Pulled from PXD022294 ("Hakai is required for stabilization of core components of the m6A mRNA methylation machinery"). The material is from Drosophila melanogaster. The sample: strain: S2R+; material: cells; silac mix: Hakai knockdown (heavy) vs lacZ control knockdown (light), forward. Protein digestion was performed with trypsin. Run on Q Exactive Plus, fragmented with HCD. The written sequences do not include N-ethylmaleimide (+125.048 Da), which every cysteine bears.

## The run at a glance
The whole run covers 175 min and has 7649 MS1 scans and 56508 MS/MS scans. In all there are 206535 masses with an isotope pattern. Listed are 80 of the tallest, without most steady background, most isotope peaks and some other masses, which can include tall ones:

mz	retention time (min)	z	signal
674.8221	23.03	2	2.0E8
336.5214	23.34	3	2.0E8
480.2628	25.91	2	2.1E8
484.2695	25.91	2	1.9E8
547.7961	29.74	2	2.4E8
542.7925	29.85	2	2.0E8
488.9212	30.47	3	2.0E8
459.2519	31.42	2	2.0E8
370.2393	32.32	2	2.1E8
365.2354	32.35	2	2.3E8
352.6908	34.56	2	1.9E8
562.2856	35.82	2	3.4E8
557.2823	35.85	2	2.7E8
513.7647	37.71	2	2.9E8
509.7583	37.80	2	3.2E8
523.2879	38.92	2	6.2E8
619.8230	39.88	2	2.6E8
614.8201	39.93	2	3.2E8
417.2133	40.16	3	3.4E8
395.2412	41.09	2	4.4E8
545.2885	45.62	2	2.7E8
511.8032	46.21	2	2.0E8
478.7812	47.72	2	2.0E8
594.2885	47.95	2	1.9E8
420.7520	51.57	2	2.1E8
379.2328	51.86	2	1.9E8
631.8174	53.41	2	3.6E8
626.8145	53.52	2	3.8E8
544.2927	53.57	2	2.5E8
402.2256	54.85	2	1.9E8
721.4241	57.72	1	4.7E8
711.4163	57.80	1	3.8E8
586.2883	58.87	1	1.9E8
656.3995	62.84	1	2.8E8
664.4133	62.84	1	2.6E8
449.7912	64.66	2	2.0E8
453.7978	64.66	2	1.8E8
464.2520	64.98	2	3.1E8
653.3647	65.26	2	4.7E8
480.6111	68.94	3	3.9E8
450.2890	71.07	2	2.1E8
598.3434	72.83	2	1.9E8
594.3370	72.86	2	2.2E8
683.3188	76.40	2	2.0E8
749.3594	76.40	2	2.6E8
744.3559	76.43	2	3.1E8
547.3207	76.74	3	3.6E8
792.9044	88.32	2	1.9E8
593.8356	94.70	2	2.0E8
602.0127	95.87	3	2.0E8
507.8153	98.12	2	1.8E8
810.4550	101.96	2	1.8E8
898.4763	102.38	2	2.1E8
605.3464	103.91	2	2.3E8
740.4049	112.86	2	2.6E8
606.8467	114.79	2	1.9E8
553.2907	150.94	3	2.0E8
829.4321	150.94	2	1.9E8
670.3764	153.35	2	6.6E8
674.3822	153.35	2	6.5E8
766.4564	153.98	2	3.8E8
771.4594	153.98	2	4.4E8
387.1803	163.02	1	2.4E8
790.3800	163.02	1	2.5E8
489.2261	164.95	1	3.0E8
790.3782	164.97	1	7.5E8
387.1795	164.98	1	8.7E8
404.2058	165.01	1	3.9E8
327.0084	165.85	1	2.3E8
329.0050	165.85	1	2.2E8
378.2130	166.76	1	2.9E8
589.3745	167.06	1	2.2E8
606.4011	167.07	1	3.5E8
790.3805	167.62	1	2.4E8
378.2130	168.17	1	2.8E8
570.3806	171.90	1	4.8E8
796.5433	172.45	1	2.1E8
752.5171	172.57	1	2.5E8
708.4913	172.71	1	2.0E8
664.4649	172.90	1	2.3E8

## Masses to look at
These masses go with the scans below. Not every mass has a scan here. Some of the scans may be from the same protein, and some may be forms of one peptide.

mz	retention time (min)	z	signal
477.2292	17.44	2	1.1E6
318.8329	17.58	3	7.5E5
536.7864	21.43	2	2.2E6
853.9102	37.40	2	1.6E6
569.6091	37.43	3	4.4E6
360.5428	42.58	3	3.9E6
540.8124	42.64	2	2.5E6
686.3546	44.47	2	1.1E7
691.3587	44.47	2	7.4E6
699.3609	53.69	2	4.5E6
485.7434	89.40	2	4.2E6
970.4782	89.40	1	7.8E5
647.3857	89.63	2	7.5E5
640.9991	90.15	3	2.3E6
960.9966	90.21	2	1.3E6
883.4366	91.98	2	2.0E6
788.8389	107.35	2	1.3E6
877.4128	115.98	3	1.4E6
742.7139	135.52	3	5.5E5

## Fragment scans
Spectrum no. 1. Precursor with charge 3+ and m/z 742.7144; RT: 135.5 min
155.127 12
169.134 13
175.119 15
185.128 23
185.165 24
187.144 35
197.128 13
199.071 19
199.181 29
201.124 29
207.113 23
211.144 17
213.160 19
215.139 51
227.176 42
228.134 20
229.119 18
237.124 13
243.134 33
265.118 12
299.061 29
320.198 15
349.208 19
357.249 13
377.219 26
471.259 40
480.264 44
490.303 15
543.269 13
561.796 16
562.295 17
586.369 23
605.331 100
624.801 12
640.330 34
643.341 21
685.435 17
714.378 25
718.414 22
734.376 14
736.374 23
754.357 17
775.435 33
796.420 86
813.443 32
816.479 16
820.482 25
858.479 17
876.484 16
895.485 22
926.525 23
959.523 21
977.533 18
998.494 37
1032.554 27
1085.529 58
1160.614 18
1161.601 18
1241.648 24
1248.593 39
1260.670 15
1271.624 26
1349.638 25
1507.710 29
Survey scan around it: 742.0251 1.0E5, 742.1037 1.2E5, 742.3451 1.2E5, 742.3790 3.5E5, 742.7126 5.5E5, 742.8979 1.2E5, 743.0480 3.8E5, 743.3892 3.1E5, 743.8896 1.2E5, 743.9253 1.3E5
Peak annotations: -
Shortlist: none found

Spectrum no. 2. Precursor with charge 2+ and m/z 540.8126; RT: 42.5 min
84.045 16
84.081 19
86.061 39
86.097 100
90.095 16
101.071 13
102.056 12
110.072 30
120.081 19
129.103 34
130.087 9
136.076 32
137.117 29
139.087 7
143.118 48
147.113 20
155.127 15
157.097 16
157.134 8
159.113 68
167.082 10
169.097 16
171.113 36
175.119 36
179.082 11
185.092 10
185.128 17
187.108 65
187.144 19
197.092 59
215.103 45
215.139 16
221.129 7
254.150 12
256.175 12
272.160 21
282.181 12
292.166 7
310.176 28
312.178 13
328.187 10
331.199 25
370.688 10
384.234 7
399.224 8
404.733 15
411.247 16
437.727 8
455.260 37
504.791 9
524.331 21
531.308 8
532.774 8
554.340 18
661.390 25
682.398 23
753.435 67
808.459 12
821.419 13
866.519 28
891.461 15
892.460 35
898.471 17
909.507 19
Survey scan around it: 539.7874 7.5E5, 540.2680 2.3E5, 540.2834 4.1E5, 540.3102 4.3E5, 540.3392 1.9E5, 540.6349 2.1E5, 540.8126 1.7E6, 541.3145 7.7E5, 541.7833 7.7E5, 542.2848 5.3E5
Peak annotations:
175.119,y1
312.178,y2
411.247,y3
524.331,y4
661.390,y5
331.199,y5(2+)
808.459,y6
404.733,y6(2+)
909.507,y7
455.260,y7(2+)
504.791,y8(2+)
171.113,b2
272.160,b3
254.150,b3-H2O
143.118,a2
531.308,p-H2O(2+)
86.097,imm(L/I)
110.072,imm(H)
120.081,imm(F)
Shortlist:
#1 AVTFHLVHR as its M+1 isotope, probability 0.99

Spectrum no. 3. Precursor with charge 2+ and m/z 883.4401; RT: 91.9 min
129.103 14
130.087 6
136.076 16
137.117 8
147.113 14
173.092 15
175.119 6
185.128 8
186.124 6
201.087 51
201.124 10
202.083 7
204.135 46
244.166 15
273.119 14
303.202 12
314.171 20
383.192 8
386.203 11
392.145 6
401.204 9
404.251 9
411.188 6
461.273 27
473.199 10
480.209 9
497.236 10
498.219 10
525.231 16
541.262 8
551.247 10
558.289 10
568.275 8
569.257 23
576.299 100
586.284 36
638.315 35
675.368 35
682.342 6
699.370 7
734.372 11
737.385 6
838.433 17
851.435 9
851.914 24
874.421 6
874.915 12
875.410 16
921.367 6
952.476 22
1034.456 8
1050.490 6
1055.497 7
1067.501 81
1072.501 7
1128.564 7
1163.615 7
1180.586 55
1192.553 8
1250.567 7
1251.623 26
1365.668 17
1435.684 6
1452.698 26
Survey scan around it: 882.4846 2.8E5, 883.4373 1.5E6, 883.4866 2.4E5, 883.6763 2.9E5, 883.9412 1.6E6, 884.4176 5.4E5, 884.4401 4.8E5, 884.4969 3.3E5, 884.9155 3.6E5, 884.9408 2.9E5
Peak annotations:
147.113,y1
204.135,y2
303.202,y3
404.251,y4
461.273,y5
576.299,y6
675.368,y7
838.433,y8
952.476,y9
1067.501,y10
1180.586,y11
1251.623,y12
1365.668,y13
1452.698,y14
201.087,b2
314.171,b3
401.204,b4
586.284,b6
699.370,b7
129.103,y1-H2O
130.087,y1-NH3
186.124,y2-H2O
558.289,y6-H2O
1435.684,y14-NH3
383.192,b4-H2O
497.236,b5-H2O
498.219,b5-NH3
568.275,b6-H2O
569.257,b6-NH3
682.342,b7-NH3
173.092,a2
874.915,p-NH3(2+)
185.128,AI internal
201.124,IS internal
202.083,SN internal
273.119,SNA internal
386.203,ISNA internal
136.076,imm(Y)
875.410,p-NH3(2+) M+1
Shortlist:
#1 AEISNAIDNYVN[Deamidated]GTVGK, probability 0.99

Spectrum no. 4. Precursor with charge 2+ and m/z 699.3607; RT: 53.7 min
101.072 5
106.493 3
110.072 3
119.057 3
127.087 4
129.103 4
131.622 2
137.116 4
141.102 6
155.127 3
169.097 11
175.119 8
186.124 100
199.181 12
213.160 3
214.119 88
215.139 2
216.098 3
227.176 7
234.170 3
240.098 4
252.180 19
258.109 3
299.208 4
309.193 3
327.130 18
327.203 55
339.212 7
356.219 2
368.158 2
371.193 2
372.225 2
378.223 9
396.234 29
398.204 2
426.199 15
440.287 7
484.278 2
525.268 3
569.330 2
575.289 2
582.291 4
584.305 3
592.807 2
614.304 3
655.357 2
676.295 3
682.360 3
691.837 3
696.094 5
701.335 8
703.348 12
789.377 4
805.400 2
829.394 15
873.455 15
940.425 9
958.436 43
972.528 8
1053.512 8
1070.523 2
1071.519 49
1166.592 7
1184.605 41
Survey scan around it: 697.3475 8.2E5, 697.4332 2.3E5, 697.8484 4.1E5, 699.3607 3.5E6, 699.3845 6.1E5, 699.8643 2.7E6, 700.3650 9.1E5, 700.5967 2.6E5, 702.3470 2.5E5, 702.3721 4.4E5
Peak annotations:
175.119,y1
575.289,y5
703.348,y7
873.455,y9
972.528,y10
327.130,b3
426.199,b4
525.268,b5
582.291,b6
398.204,a4
101.072,imm(Q)
Shortlist:
#1 [Delta:H(2)C(2)]-DGQVVGIGAGQQSR, probability 0.35

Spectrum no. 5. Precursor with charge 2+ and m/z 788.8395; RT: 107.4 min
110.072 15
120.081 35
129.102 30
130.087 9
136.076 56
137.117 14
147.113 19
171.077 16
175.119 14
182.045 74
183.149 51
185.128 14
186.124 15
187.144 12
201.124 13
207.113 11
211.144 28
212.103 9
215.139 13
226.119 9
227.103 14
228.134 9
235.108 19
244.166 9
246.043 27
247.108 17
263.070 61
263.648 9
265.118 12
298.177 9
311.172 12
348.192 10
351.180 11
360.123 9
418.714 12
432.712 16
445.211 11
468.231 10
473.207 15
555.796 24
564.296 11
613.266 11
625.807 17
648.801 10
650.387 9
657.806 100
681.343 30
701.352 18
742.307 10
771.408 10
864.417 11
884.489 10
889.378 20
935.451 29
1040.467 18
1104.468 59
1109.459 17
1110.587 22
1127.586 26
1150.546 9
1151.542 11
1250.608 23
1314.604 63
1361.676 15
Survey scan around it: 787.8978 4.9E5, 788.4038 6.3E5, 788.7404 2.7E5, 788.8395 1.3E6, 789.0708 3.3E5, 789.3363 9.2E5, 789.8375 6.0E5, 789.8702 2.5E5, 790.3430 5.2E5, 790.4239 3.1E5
Peak annotations:
147.113,y1
613.266,y5
742.307,y6
889.378,y7
1104.468,y9
1314.604,y11
657.806,y11(2+)
263.070,b2
360.123,b3
473.207,b4
129.102,y1-H2O
130.087,y1-NH3
1040.467,y9-CH4SO
1250.608,y11-CH4SO
625.807,y11-CH4SO(2+)
648.801,y11-H2O(2+)
445.211,a4
298.177,PLS internal
120.081,imm(F)
Shortlist:
#1 DM[Oxidation]PLSQFEGM[Oxidation]FDK, probability 0.99

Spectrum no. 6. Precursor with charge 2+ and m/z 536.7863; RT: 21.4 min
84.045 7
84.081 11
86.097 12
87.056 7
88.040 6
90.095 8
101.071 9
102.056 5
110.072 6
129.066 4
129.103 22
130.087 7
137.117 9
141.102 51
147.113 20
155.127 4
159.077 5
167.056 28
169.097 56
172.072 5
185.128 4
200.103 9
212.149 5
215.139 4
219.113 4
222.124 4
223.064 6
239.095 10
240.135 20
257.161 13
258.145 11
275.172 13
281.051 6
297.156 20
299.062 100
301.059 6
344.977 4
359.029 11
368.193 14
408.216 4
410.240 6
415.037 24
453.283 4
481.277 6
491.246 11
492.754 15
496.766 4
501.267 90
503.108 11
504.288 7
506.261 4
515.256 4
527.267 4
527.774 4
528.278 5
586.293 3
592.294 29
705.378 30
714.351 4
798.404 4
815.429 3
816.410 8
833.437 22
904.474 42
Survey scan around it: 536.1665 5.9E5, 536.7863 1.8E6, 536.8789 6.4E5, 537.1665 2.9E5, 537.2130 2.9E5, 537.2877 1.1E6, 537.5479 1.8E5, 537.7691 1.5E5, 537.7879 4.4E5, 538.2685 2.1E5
Peak annotations:
147.113,y1
275.172,y2
491.246,y4
592.294,y5
705.378,y6
833.437,y7
904.474,y8
501.267,y9(2+)
169.097,b2
240.135,b3
368.193,b4
481.277,b5
798.404,b8
129.103,y1-H2O
130.087,y1-NH3
257.161,y2-H2O
258.145,y2-NH3
815.429,y7-H2O
816.410,y7-NH3
408.216,y7-H2O(2+)
492.754,y9-NH3(2+)
222.124,b3-H2O
141.102,a2
453.283,a5
528.278,p-NH3(2+)
200.103,AQ internal
215.139,LT internal
297.156,PAQ internal
410.240,PAQL internal
84.045,imm(E-H2O)
84.081,imm(K-NH3)
86.097,imm(L/I)
101.071,imm(Q)
102.056,imm(E)
Shortlist:
#1 APAQLTSEQK, probability 0.99

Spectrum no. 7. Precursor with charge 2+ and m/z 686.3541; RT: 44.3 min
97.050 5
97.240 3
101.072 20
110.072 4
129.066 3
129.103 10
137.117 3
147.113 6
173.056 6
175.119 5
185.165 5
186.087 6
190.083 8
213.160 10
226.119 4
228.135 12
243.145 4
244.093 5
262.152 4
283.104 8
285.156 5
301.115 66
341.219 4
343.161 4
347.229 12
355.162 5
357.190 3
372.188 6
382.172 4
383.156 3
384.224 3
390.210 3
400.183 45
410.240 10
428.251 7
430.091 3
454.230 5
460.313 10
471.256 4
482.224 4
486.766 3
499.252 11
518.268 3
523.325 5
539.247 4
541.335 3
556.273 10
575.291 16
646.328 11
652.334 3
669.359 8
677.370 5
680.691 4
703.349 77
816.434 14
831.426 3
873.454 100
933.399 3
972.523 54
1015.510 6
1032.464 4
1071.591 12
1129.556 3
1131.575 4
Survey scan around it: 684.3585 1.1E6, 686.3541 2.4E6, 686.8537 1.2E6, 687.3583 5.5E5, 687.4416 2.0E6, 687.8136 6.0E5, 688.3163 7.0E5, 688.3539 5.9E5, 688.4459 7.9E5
Peak annotations:
175.119,y1
262.152,y2
390.210,y3
518.268,y4
575.291,y5
646.328,y6
703.349,y7
816.434,y8
873.454,y9
972.523,y10
486.766,y10(2+)
1071.591,y11
173.056,b2
301.115,b3
400.183,b4
499.252,b5
556.273,b6
669.359,b7
283.104,b3-H2O
382.172,b4-H2O
383.156,b4-NH3
482.224,b5-NH3
539.247,b6-NH3
652.334,b7-NH3
372.188,a4
471.256,a5
129.066,GA internal
186.087,GQ internal
228.135,QV internal
285.156,GQV internal
384.224,GQVV internal
101.072,imm(Q)
Shortlist:
#1 DGQVVGIGAGQQSR, probability 0.99

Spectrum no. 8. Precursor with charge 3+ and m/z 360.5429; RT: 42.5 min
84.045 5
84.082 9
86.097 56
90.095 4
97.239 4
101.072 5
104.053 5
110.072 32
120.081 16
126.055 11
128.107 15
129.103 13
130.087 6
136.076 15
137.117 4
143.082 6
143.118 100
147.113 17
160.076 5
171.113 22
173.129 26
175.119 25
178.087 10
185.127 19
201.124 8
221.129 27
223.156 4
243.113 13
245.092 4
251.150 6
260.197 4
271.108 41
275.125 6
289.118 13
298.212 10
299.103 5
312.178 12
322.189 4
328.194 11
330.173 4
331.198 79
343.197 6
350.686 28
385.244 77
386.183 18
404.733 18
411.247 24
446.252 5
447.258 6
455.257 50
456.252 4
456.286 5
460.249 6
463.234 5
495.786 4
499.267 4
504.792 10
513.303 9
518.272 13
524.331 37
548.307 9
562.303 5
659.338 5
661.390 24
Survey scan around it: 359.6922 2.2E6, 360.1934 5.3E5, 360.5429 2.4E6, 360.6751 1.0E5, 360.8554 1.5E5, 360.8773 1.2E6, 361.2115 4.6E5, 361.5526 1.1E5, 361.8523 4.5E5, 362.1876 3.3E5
Peak annotations:
175.119,y1
312.178,y2
411.247,y3
524.331,y4
661.390,y5
331.198,y5(2+)
404.733,y6(2+)
455.257,y7(2+)
504.792,y8(2+)
171.113,b2
446.252,y7-H2O(2+)
495.786,y8-H2O(2+)
143.118,a2
173.129,VT-CO internal
201.124,VT internal
223.156,HL-CO internal
251.150,HL internal
386.183,TFH internal
499.267,TFHL internal
86.097,imm(L/I)
110.072,imm(H)
120.081,imm(F)
Shortlist:
#1 AVTFHLVHR, probability 0.99

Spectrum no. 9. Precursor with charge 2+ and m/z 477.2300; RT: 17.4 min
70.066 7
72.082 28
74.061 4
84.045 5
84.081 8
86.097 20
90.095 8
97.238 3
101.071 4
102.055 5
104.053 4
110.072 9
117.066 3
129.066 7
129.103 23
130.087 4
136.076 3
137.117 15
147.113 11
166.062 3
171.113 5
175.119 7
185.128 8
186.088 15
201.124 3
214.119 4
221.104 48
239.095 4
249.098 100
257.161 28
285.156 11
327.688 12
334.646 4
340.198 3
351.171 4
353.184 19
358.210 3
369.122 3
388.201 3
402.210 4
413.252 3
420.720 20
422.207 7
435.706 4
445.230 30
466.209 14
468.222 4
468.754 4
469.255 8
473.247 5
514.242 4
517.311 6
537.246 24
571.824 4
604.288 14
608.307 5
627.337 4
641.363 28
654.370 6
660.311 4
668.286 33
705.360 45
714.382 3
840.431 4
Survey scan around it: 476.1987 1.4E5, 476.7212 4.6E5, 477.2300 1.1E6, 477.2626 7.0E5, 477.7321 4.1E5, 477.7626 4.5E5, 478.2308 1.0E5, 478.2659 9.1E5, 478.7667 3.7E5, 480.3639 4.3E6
Peak annotations:
147.113,y1
351.171,y3
422.207,y4
608.307,y6
705.360,y7
353.184,y7(2+)
249.098,b2
660.311,b7
129.103,y1-H2O
130.087,y1-NH3
358.210,y4-CH4SO
641.363,y7-CH4SO
514.242,b5-H2O
84.045,a1
221.104,a2
445.230,p-CH4SO(2+)
468.222,p-H2O(2+)
129.066,AG internal
171.113,VA internal
70.066,imm(P)
72.082,imm(V)
84.081,imm(K-NH3)
101.071,imm(Q)
104.053,imm(M)
110.072,imm(H)
Shortlist:
#1 [Gln->pyro-Glu]-QHPSVAGM[Oxidation]K, probability 0.99

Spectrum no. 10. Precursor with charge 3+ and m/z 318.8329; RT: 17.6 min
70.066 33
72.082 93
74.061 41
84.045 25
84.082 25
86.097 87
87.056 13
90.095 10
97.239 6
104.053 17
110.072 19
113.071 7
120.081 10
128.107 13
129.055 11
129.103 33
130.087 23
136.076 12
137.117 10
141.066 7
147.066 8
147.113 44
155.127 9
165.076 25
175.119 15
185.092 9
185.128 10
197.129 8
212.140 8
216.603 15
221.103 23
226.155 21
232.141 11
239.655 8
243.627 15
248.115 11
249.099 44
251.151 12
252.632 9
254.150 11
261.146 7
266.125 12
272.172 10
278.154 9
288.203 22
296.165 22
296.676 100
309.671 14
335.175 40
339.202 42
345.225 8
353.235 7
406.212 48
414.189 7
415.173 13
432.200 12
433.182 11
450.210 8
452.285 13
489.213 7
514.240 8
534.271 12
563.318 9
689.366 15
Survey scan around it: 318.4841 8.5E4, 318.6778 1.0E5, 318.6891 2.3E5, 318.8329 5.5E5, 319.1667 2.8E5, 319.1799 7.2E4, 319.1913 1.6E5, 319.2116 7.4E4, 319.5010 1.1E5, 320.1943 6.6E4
Peak annotations:
147.113,y1
74.061,y1(2+)
278.154,y2
335.175,y3
406.212,y4
689.366,y7
266.125,b2
450.210,b4
129.103,y1-H2O
130.087,y1-NH3
248.115,b2-H2O
249.099,b2-NH3
432.200,b4-H2O
433.182,b4-NH3
216.603,b4-H2O(2+)
70.066,imm(P)
72.082,imm(V)
84.045,imm(Q-NH3)
84.082,imm(K-NH3)
104.053,imm(M)
110.072,imm(H)
Shortlist:
#1 QHPSVAGMK, probability 0.99

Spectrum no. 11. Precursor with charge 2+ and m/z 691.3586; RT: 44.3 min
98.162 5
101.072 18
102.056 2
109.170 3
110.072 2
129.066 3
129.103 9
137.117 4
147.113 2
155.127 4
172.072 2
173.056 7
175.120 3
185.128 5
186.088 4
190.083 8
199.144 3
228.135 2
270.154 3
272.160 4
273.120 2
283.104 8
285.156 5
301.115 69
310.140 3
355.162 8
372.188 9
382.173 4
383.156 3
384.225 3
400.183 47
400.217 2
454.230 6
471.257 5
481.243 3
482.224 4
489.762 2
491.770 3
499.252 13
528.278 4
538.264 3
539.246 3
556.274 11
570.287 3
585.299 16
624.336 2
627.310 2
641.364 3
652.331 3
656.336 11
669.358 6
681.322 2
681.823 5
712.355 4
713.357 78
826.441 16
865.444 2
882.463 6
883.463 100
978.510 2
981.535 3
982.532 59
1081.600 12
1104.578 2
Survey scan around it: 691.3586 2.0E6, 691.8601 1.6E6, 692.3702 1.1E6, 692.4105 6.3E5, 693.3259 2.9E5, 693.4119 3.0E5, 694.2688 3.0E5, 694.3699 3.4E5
Against scan 7, this peptide measures about 10.01 Da heavier. The peaks in common include scan 7's b2, b3, b4, b5, b6 and b7. Moved by the same mass: that scan's y1 to 185.128, y2 to 272.160, y3 to 400.217, y4 to 528.278, y5 to 585.299.
Peak annotations:
185.128,y1
272.160,y2
400.217,y3
528.278,y4
585.299,y5
656.336,y6
713.357,y7
826.441,y8
883.463,y9
982.532,y10
491.770,y10(2+)
1081.600,y11
173.056,b2
301.115,b3
400.183,b4
499.252,b5
556.274,b6
669.358,b7
283.104,b3-H2O
382.173,b4-H2O
383.156,b4-NH3
481.243,b5-H2O
482.224,b5-NH3
538.264,b6-H2O
539.246,b6-NH3
652.331,b7-NH3
273.120,a3
372.188,a4
471.257,a5
641.364,a7
129.066,GA internal
186.088,GQ internal
199.144,VV internal
228.135,QV internal
285.156,GQV internal
384.225,GQVV internal
101.072,imm(Q)
Shortlist:
#1 DGQVVGIGAGQQSR[Label:13C(6)15N(4)], probability 0.99

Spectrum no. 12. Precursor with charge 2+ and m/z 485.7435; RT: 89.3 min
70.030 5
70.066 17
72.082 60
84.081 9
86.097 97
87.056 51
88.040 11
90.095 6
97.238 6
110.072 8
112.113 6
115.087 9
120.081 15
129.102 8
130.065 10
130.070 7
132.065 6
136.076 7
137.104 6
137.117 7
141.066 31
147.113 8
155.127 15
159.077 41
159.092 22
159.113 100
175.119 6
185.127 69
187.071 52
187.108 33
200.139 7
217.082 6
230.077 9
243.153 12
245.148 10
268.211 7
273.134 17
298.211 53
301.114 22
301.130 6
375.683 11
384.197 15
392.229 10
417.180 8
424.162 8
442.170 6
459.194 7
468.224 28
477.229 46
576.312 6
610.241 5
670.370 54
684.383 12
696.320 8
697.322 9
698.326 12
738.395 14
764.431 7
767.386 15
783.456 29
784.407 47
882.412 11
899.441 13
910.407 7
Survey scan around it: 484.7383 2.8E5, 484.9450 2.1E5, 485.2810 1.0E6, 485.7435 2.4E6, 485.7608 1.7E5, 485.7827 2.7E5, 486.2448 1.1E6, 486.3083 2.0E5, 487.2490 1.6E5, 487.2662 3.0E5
Peak annotations:
185.127,y1
298.211,y2
670.370,y4
784.407,y5
899.441,y6
187.071,b2
301.114,b3
767.386,y5-NH3
384.197,y5-NH3(2+)
882.412,y6-NH3
159.077,a2
477.229,p-NH3(2+)
230.077,DN internal
273.134,NW-CO internal
301.130,NW internal
86.097,imm(L/I)
87.056,imm(N)
88.040,imm(D)
159.092,imm(W)
Shortlist:
#1 ADNWWLR[Label:13C(6)15N(4)], probability 0.98

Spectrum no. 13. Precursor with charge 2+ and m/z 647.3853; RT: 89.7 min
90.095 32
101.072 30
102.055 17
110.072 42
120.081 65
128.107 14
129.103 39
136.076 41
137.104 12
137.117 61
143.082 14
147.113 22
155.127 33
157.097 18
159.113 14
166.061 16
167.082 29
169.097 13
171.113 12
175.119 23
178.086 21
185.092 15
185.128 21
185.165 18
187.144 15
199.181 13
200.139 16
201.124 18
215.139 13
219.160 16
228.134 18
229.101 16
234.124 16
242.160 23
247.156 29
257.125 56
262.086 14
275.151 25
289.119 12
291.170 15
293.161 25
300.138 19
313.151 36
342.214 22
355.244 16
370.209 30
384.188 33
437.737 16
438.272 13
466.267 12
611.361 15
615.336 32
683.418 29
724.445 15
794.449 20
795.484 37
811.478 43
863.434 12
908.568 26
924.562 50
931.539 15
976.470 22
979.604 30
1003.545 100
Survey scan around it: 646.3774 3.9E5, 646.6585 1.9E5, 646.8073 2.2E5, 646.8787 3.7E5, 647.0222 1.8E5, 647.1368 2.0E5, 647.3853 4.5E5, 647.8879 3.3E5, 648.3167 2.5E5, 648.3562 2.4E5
Peak annotations:
155.127,y1
242.160,y2
355.244,y3
683.418,y7
342.214,y7(2+)
811.478,y8
924.562,y9
143.082,b2
257.125,b3
370.209,b4
137.117,y1-H2O
794.449,y8-NH3
466.267,b5-NH3
101.072,imm(Q)
Shortlist:
#1 AANLLQSGAILSK[Label:13C(6)15N(2)], probability 0.99

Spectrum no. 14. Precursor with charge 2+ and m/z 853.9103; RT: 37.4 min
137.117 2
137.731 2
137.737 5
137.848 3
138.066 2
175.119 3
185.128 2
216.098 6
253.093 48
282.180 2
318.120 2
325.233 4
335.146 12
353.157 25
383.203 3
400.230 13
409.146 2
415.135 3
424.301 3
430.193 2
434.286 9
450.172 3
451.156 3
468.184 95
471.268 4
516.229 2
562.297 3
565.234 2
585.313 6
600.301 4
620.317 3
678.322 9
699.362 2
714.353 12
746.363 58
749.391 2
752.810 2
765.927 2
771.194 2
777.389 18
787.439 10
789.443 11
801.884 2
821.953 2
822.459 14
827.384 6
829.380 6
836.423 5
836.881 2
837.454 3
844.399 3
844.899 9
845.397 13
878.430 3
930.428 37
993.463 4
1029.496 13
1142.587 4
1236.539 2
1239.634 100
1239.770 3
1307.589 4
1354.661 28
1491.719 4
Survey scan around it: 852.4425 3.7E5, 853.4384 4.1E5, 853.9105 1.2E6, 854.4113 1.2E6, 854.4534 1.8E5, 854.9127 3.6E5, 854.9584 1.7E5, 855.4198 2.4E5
Peak annotations:
175.119,y1
400.230,y3
471.268,y4
585.313,y5
714.353,y6
829.380,y7
930.428,y8
1029.496,y9
1142.587,y10
1239.634,y11
620.317,y11(2+)
1354.661,y12
1491.719,y13
746.363,y13(2+)
216.098,b2
353.157,b3
468.184,b4
565.234,b5
678.322,b6
777.389,b7
878.430,b8
993.463,b9
1236.539,b11
1307.589,b12
383.203,y3-NH3
801.884,y14-NH3(2+)
335.146,b3-H2O
450.172,b4-H2O
451.156,b4-NH3
749.391,a7
844.899,p-H2O(2+)
845.397,p-NH3(2+)
253.093,HD internal
Shortlist:
#1 SQHDPLVTDENAPQR, probability 0.99

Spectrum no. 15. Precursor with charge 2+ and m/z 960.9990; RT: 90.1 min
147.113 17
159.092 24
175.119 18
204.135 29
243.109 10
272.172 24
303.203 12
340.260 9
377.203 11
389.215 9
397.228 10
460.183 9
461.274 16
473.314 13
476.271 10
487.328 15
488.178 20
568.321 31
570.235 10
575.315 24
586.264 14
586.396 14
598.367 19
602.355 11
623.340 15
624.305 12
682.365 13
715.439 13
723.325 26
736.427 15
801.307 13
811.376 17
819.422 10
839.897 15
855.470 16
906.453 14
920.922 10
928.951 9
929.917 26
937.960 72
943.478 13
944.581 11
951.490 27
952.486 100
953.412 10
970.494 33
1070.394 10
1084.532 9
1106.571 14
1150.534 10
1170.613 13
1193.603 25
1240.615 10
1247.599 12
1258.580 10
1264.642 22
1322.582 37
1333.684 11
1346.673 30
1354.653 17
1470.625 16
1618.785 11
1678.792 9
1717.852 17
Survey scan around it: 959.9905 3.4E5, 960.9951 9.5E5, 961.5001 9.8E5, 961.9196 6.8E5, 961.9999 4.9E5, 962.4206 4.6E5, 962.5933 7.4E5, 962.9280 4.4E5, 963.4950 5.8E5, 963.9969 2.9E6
Against scan 3, this peptide measures about 155.12 Da heavier. Recurring here: that scan's y1, y2, y3 and y5.
Peak annotations:
147.113,y1
204.135,y2
303.203,y3
461.274,y5
575.315,y6
951.490,y9
855.470,b8
970.494,b9
1084.532,b10
1247.599,b11
624.305,b11(2+)
1346.673,b12
1618.785,b15
1717.852,b16
952.486,p-NH3(2+)
Shortlist:
#1 RAEISNAIDNYVNGTVGK, probability 0.99

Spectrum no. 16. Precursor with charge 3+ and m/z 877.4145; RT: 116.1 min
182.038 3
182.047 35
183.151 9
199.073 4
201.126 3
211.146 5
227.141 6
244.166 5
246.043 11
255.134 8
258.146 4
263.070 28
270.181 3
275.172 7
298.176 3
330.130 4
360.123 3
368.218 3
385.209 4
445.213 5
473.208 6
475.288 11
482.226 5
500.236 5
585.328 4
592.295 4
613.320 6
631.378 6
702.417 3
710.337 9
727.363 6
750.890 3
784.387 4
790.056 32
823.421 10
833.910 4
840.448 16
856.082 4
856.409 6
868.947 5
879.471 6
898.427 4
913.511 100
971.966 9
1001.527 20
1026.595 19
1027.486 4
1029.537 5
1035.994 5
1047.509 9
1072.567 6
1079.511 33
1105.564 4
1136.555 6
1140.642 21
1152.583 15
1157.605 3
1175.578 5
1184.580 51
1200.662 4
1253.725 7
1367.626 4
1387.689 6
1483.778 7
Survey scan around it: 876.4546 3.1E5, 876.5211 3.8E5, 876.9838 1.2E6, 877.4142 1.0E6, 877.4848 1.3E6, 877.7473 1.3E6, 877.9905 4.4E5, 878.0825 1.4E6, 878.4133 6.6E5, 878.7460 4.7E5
Against scan 5, this peptide measures about 1053.56 Da heavier. Recurring here: scan 5's b2, b3 and b4. Moved by the same mass, divided by the ion's charge: that scan's y1 to 1200.662 (y11 here), y11(2+) to 1184.580 (y21(2+) here).
Peak annotations:
275.172,y2
592.295,y5
1001.527,y9
1072.567,y10
1200.662,y11
833.910,y15(2+)
898.427,y16(2+)
971.966,y17(2+)
1035.994,y18(2+)
1079.511,y19(2+)
1184.580,y21(2+)
790.056,y21(3+)
263.070,b2
360.123,b3
473.208,b4
258.146,y2-NH3
1027.486,y18-NH3(2+)
1047.509,y19-CH4SO(2+)
1152.583,y21-CH4SO(2+)
1175.578,y21-H2O(2+)
199.073,b2-CH4SO
445.213,a4
856.082,p-CH4SO(3+)
298.176,PLS internal
856.409,p-CH4SO(3+) M+1
Shortlist:
#1 DM[Oxidation]PLSQFEGM[Oxidation]FDKAPAQLTSEQK, probability 0.99

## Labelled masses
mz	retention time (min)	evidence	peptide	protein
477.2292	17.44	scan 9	[Gln->pyro-Glu]-QHPSVAGM[Oxidation]K	Bifunctional purine biosynthesis protein ATIC (Q9VC18)
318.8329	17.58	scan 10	QHPSVAGMK	Bifunctional purine biosynthesis protein ATIC (Q9VC18)
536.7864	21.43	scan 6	APAQLTSEQK	Bifunctional purine biosynthesis protein ATIC (Q9VC18)
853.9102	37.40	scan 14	SQHDPLVTDENAPQR	LTV1
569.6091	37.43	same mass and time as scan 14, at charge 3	SQHDPLVTDENAPQR	LTV1
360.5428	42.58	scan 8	AVTFHLVHR	LTV1
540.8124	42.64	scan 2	AVTFHLVHR as its M+1 isotope	LTV1
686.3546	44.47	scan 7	DGQVVGIGAGQQSR	Bifunctional purine biosynthesis protein ATIC (Q9VC18)
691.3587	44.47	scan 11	DGQVVGIGAGQQSR[Label:13C(6)15N(4)]	Bifunctional purine biosynthesis protein ATIC (Q9VC18)
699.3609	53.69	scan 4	[Delta:H(2)C(2)]-DGQVVGIGAGQQSR (only a guess)	Bifunctional purine biosynthesis protein ATIC (Q9VC18), if the peptide is right
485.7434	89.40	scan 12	ADNWWLR[Label:13C(6)15N(4)]	Bifunctional purine biosynthesis protein ATIC (Q9VC18)
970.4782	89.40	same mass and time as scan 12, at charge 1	ADNWWLR[Label:13C(6)15N(4)]	Bifunctional purine biosynthesis protein ATIC (Q9VC18)
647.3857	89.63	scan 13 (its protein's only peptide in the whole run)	AANLLQSGAILSK[Label:13C(6)15N(2)]	PolZ1 (rests on one peptide)
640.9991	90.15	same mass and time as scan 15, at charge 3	RAEISNAIDNYVNGTVGK	Bifunctional purine biosynthesis protein ATIC (Q9VC18)
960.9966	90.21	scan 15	RAEISNAIDNYVNGTVGK	Bifunctional purine biosynthesis protein ATIC (Q9VC18)
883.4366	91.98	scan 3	AEISNAIDNYVN[Deamidated]GTVGK	Bifunctional purine biosynthesis protein ATIC (Q9VC18)
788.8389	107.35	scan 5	DM[Oxidation]PLSQFEGM[Oxidation]FDK	Bifunctional purine biosynthesis protein ATIC (Q9VC18)
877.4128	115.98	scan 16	DM[Oxidation]PLSQFEGM[Oxidation]FDKAPAQLTSEQK	Bifunctional purine biosynthesis protein ATIC (Q9VC18)
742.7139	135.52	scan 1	not assigned	-

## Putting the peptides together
- Scans 2, 8 and 14: 2 peptides of Protein LTV1 homolog (LTV1, Q7KN79). These scans cover residues 14-37 of its 493 residues.
- Scans 3, 5, 6, 7, 9, 10, 11, 12, 15 and 16: 8 peptides of Bifunctional purine biosynthesis protein ATIC (BEST:GH11240, Q9VC18). These scans cover residues 436-449, 460-475 and 482-522 of its 590 residues. Scan 4 may belong here too.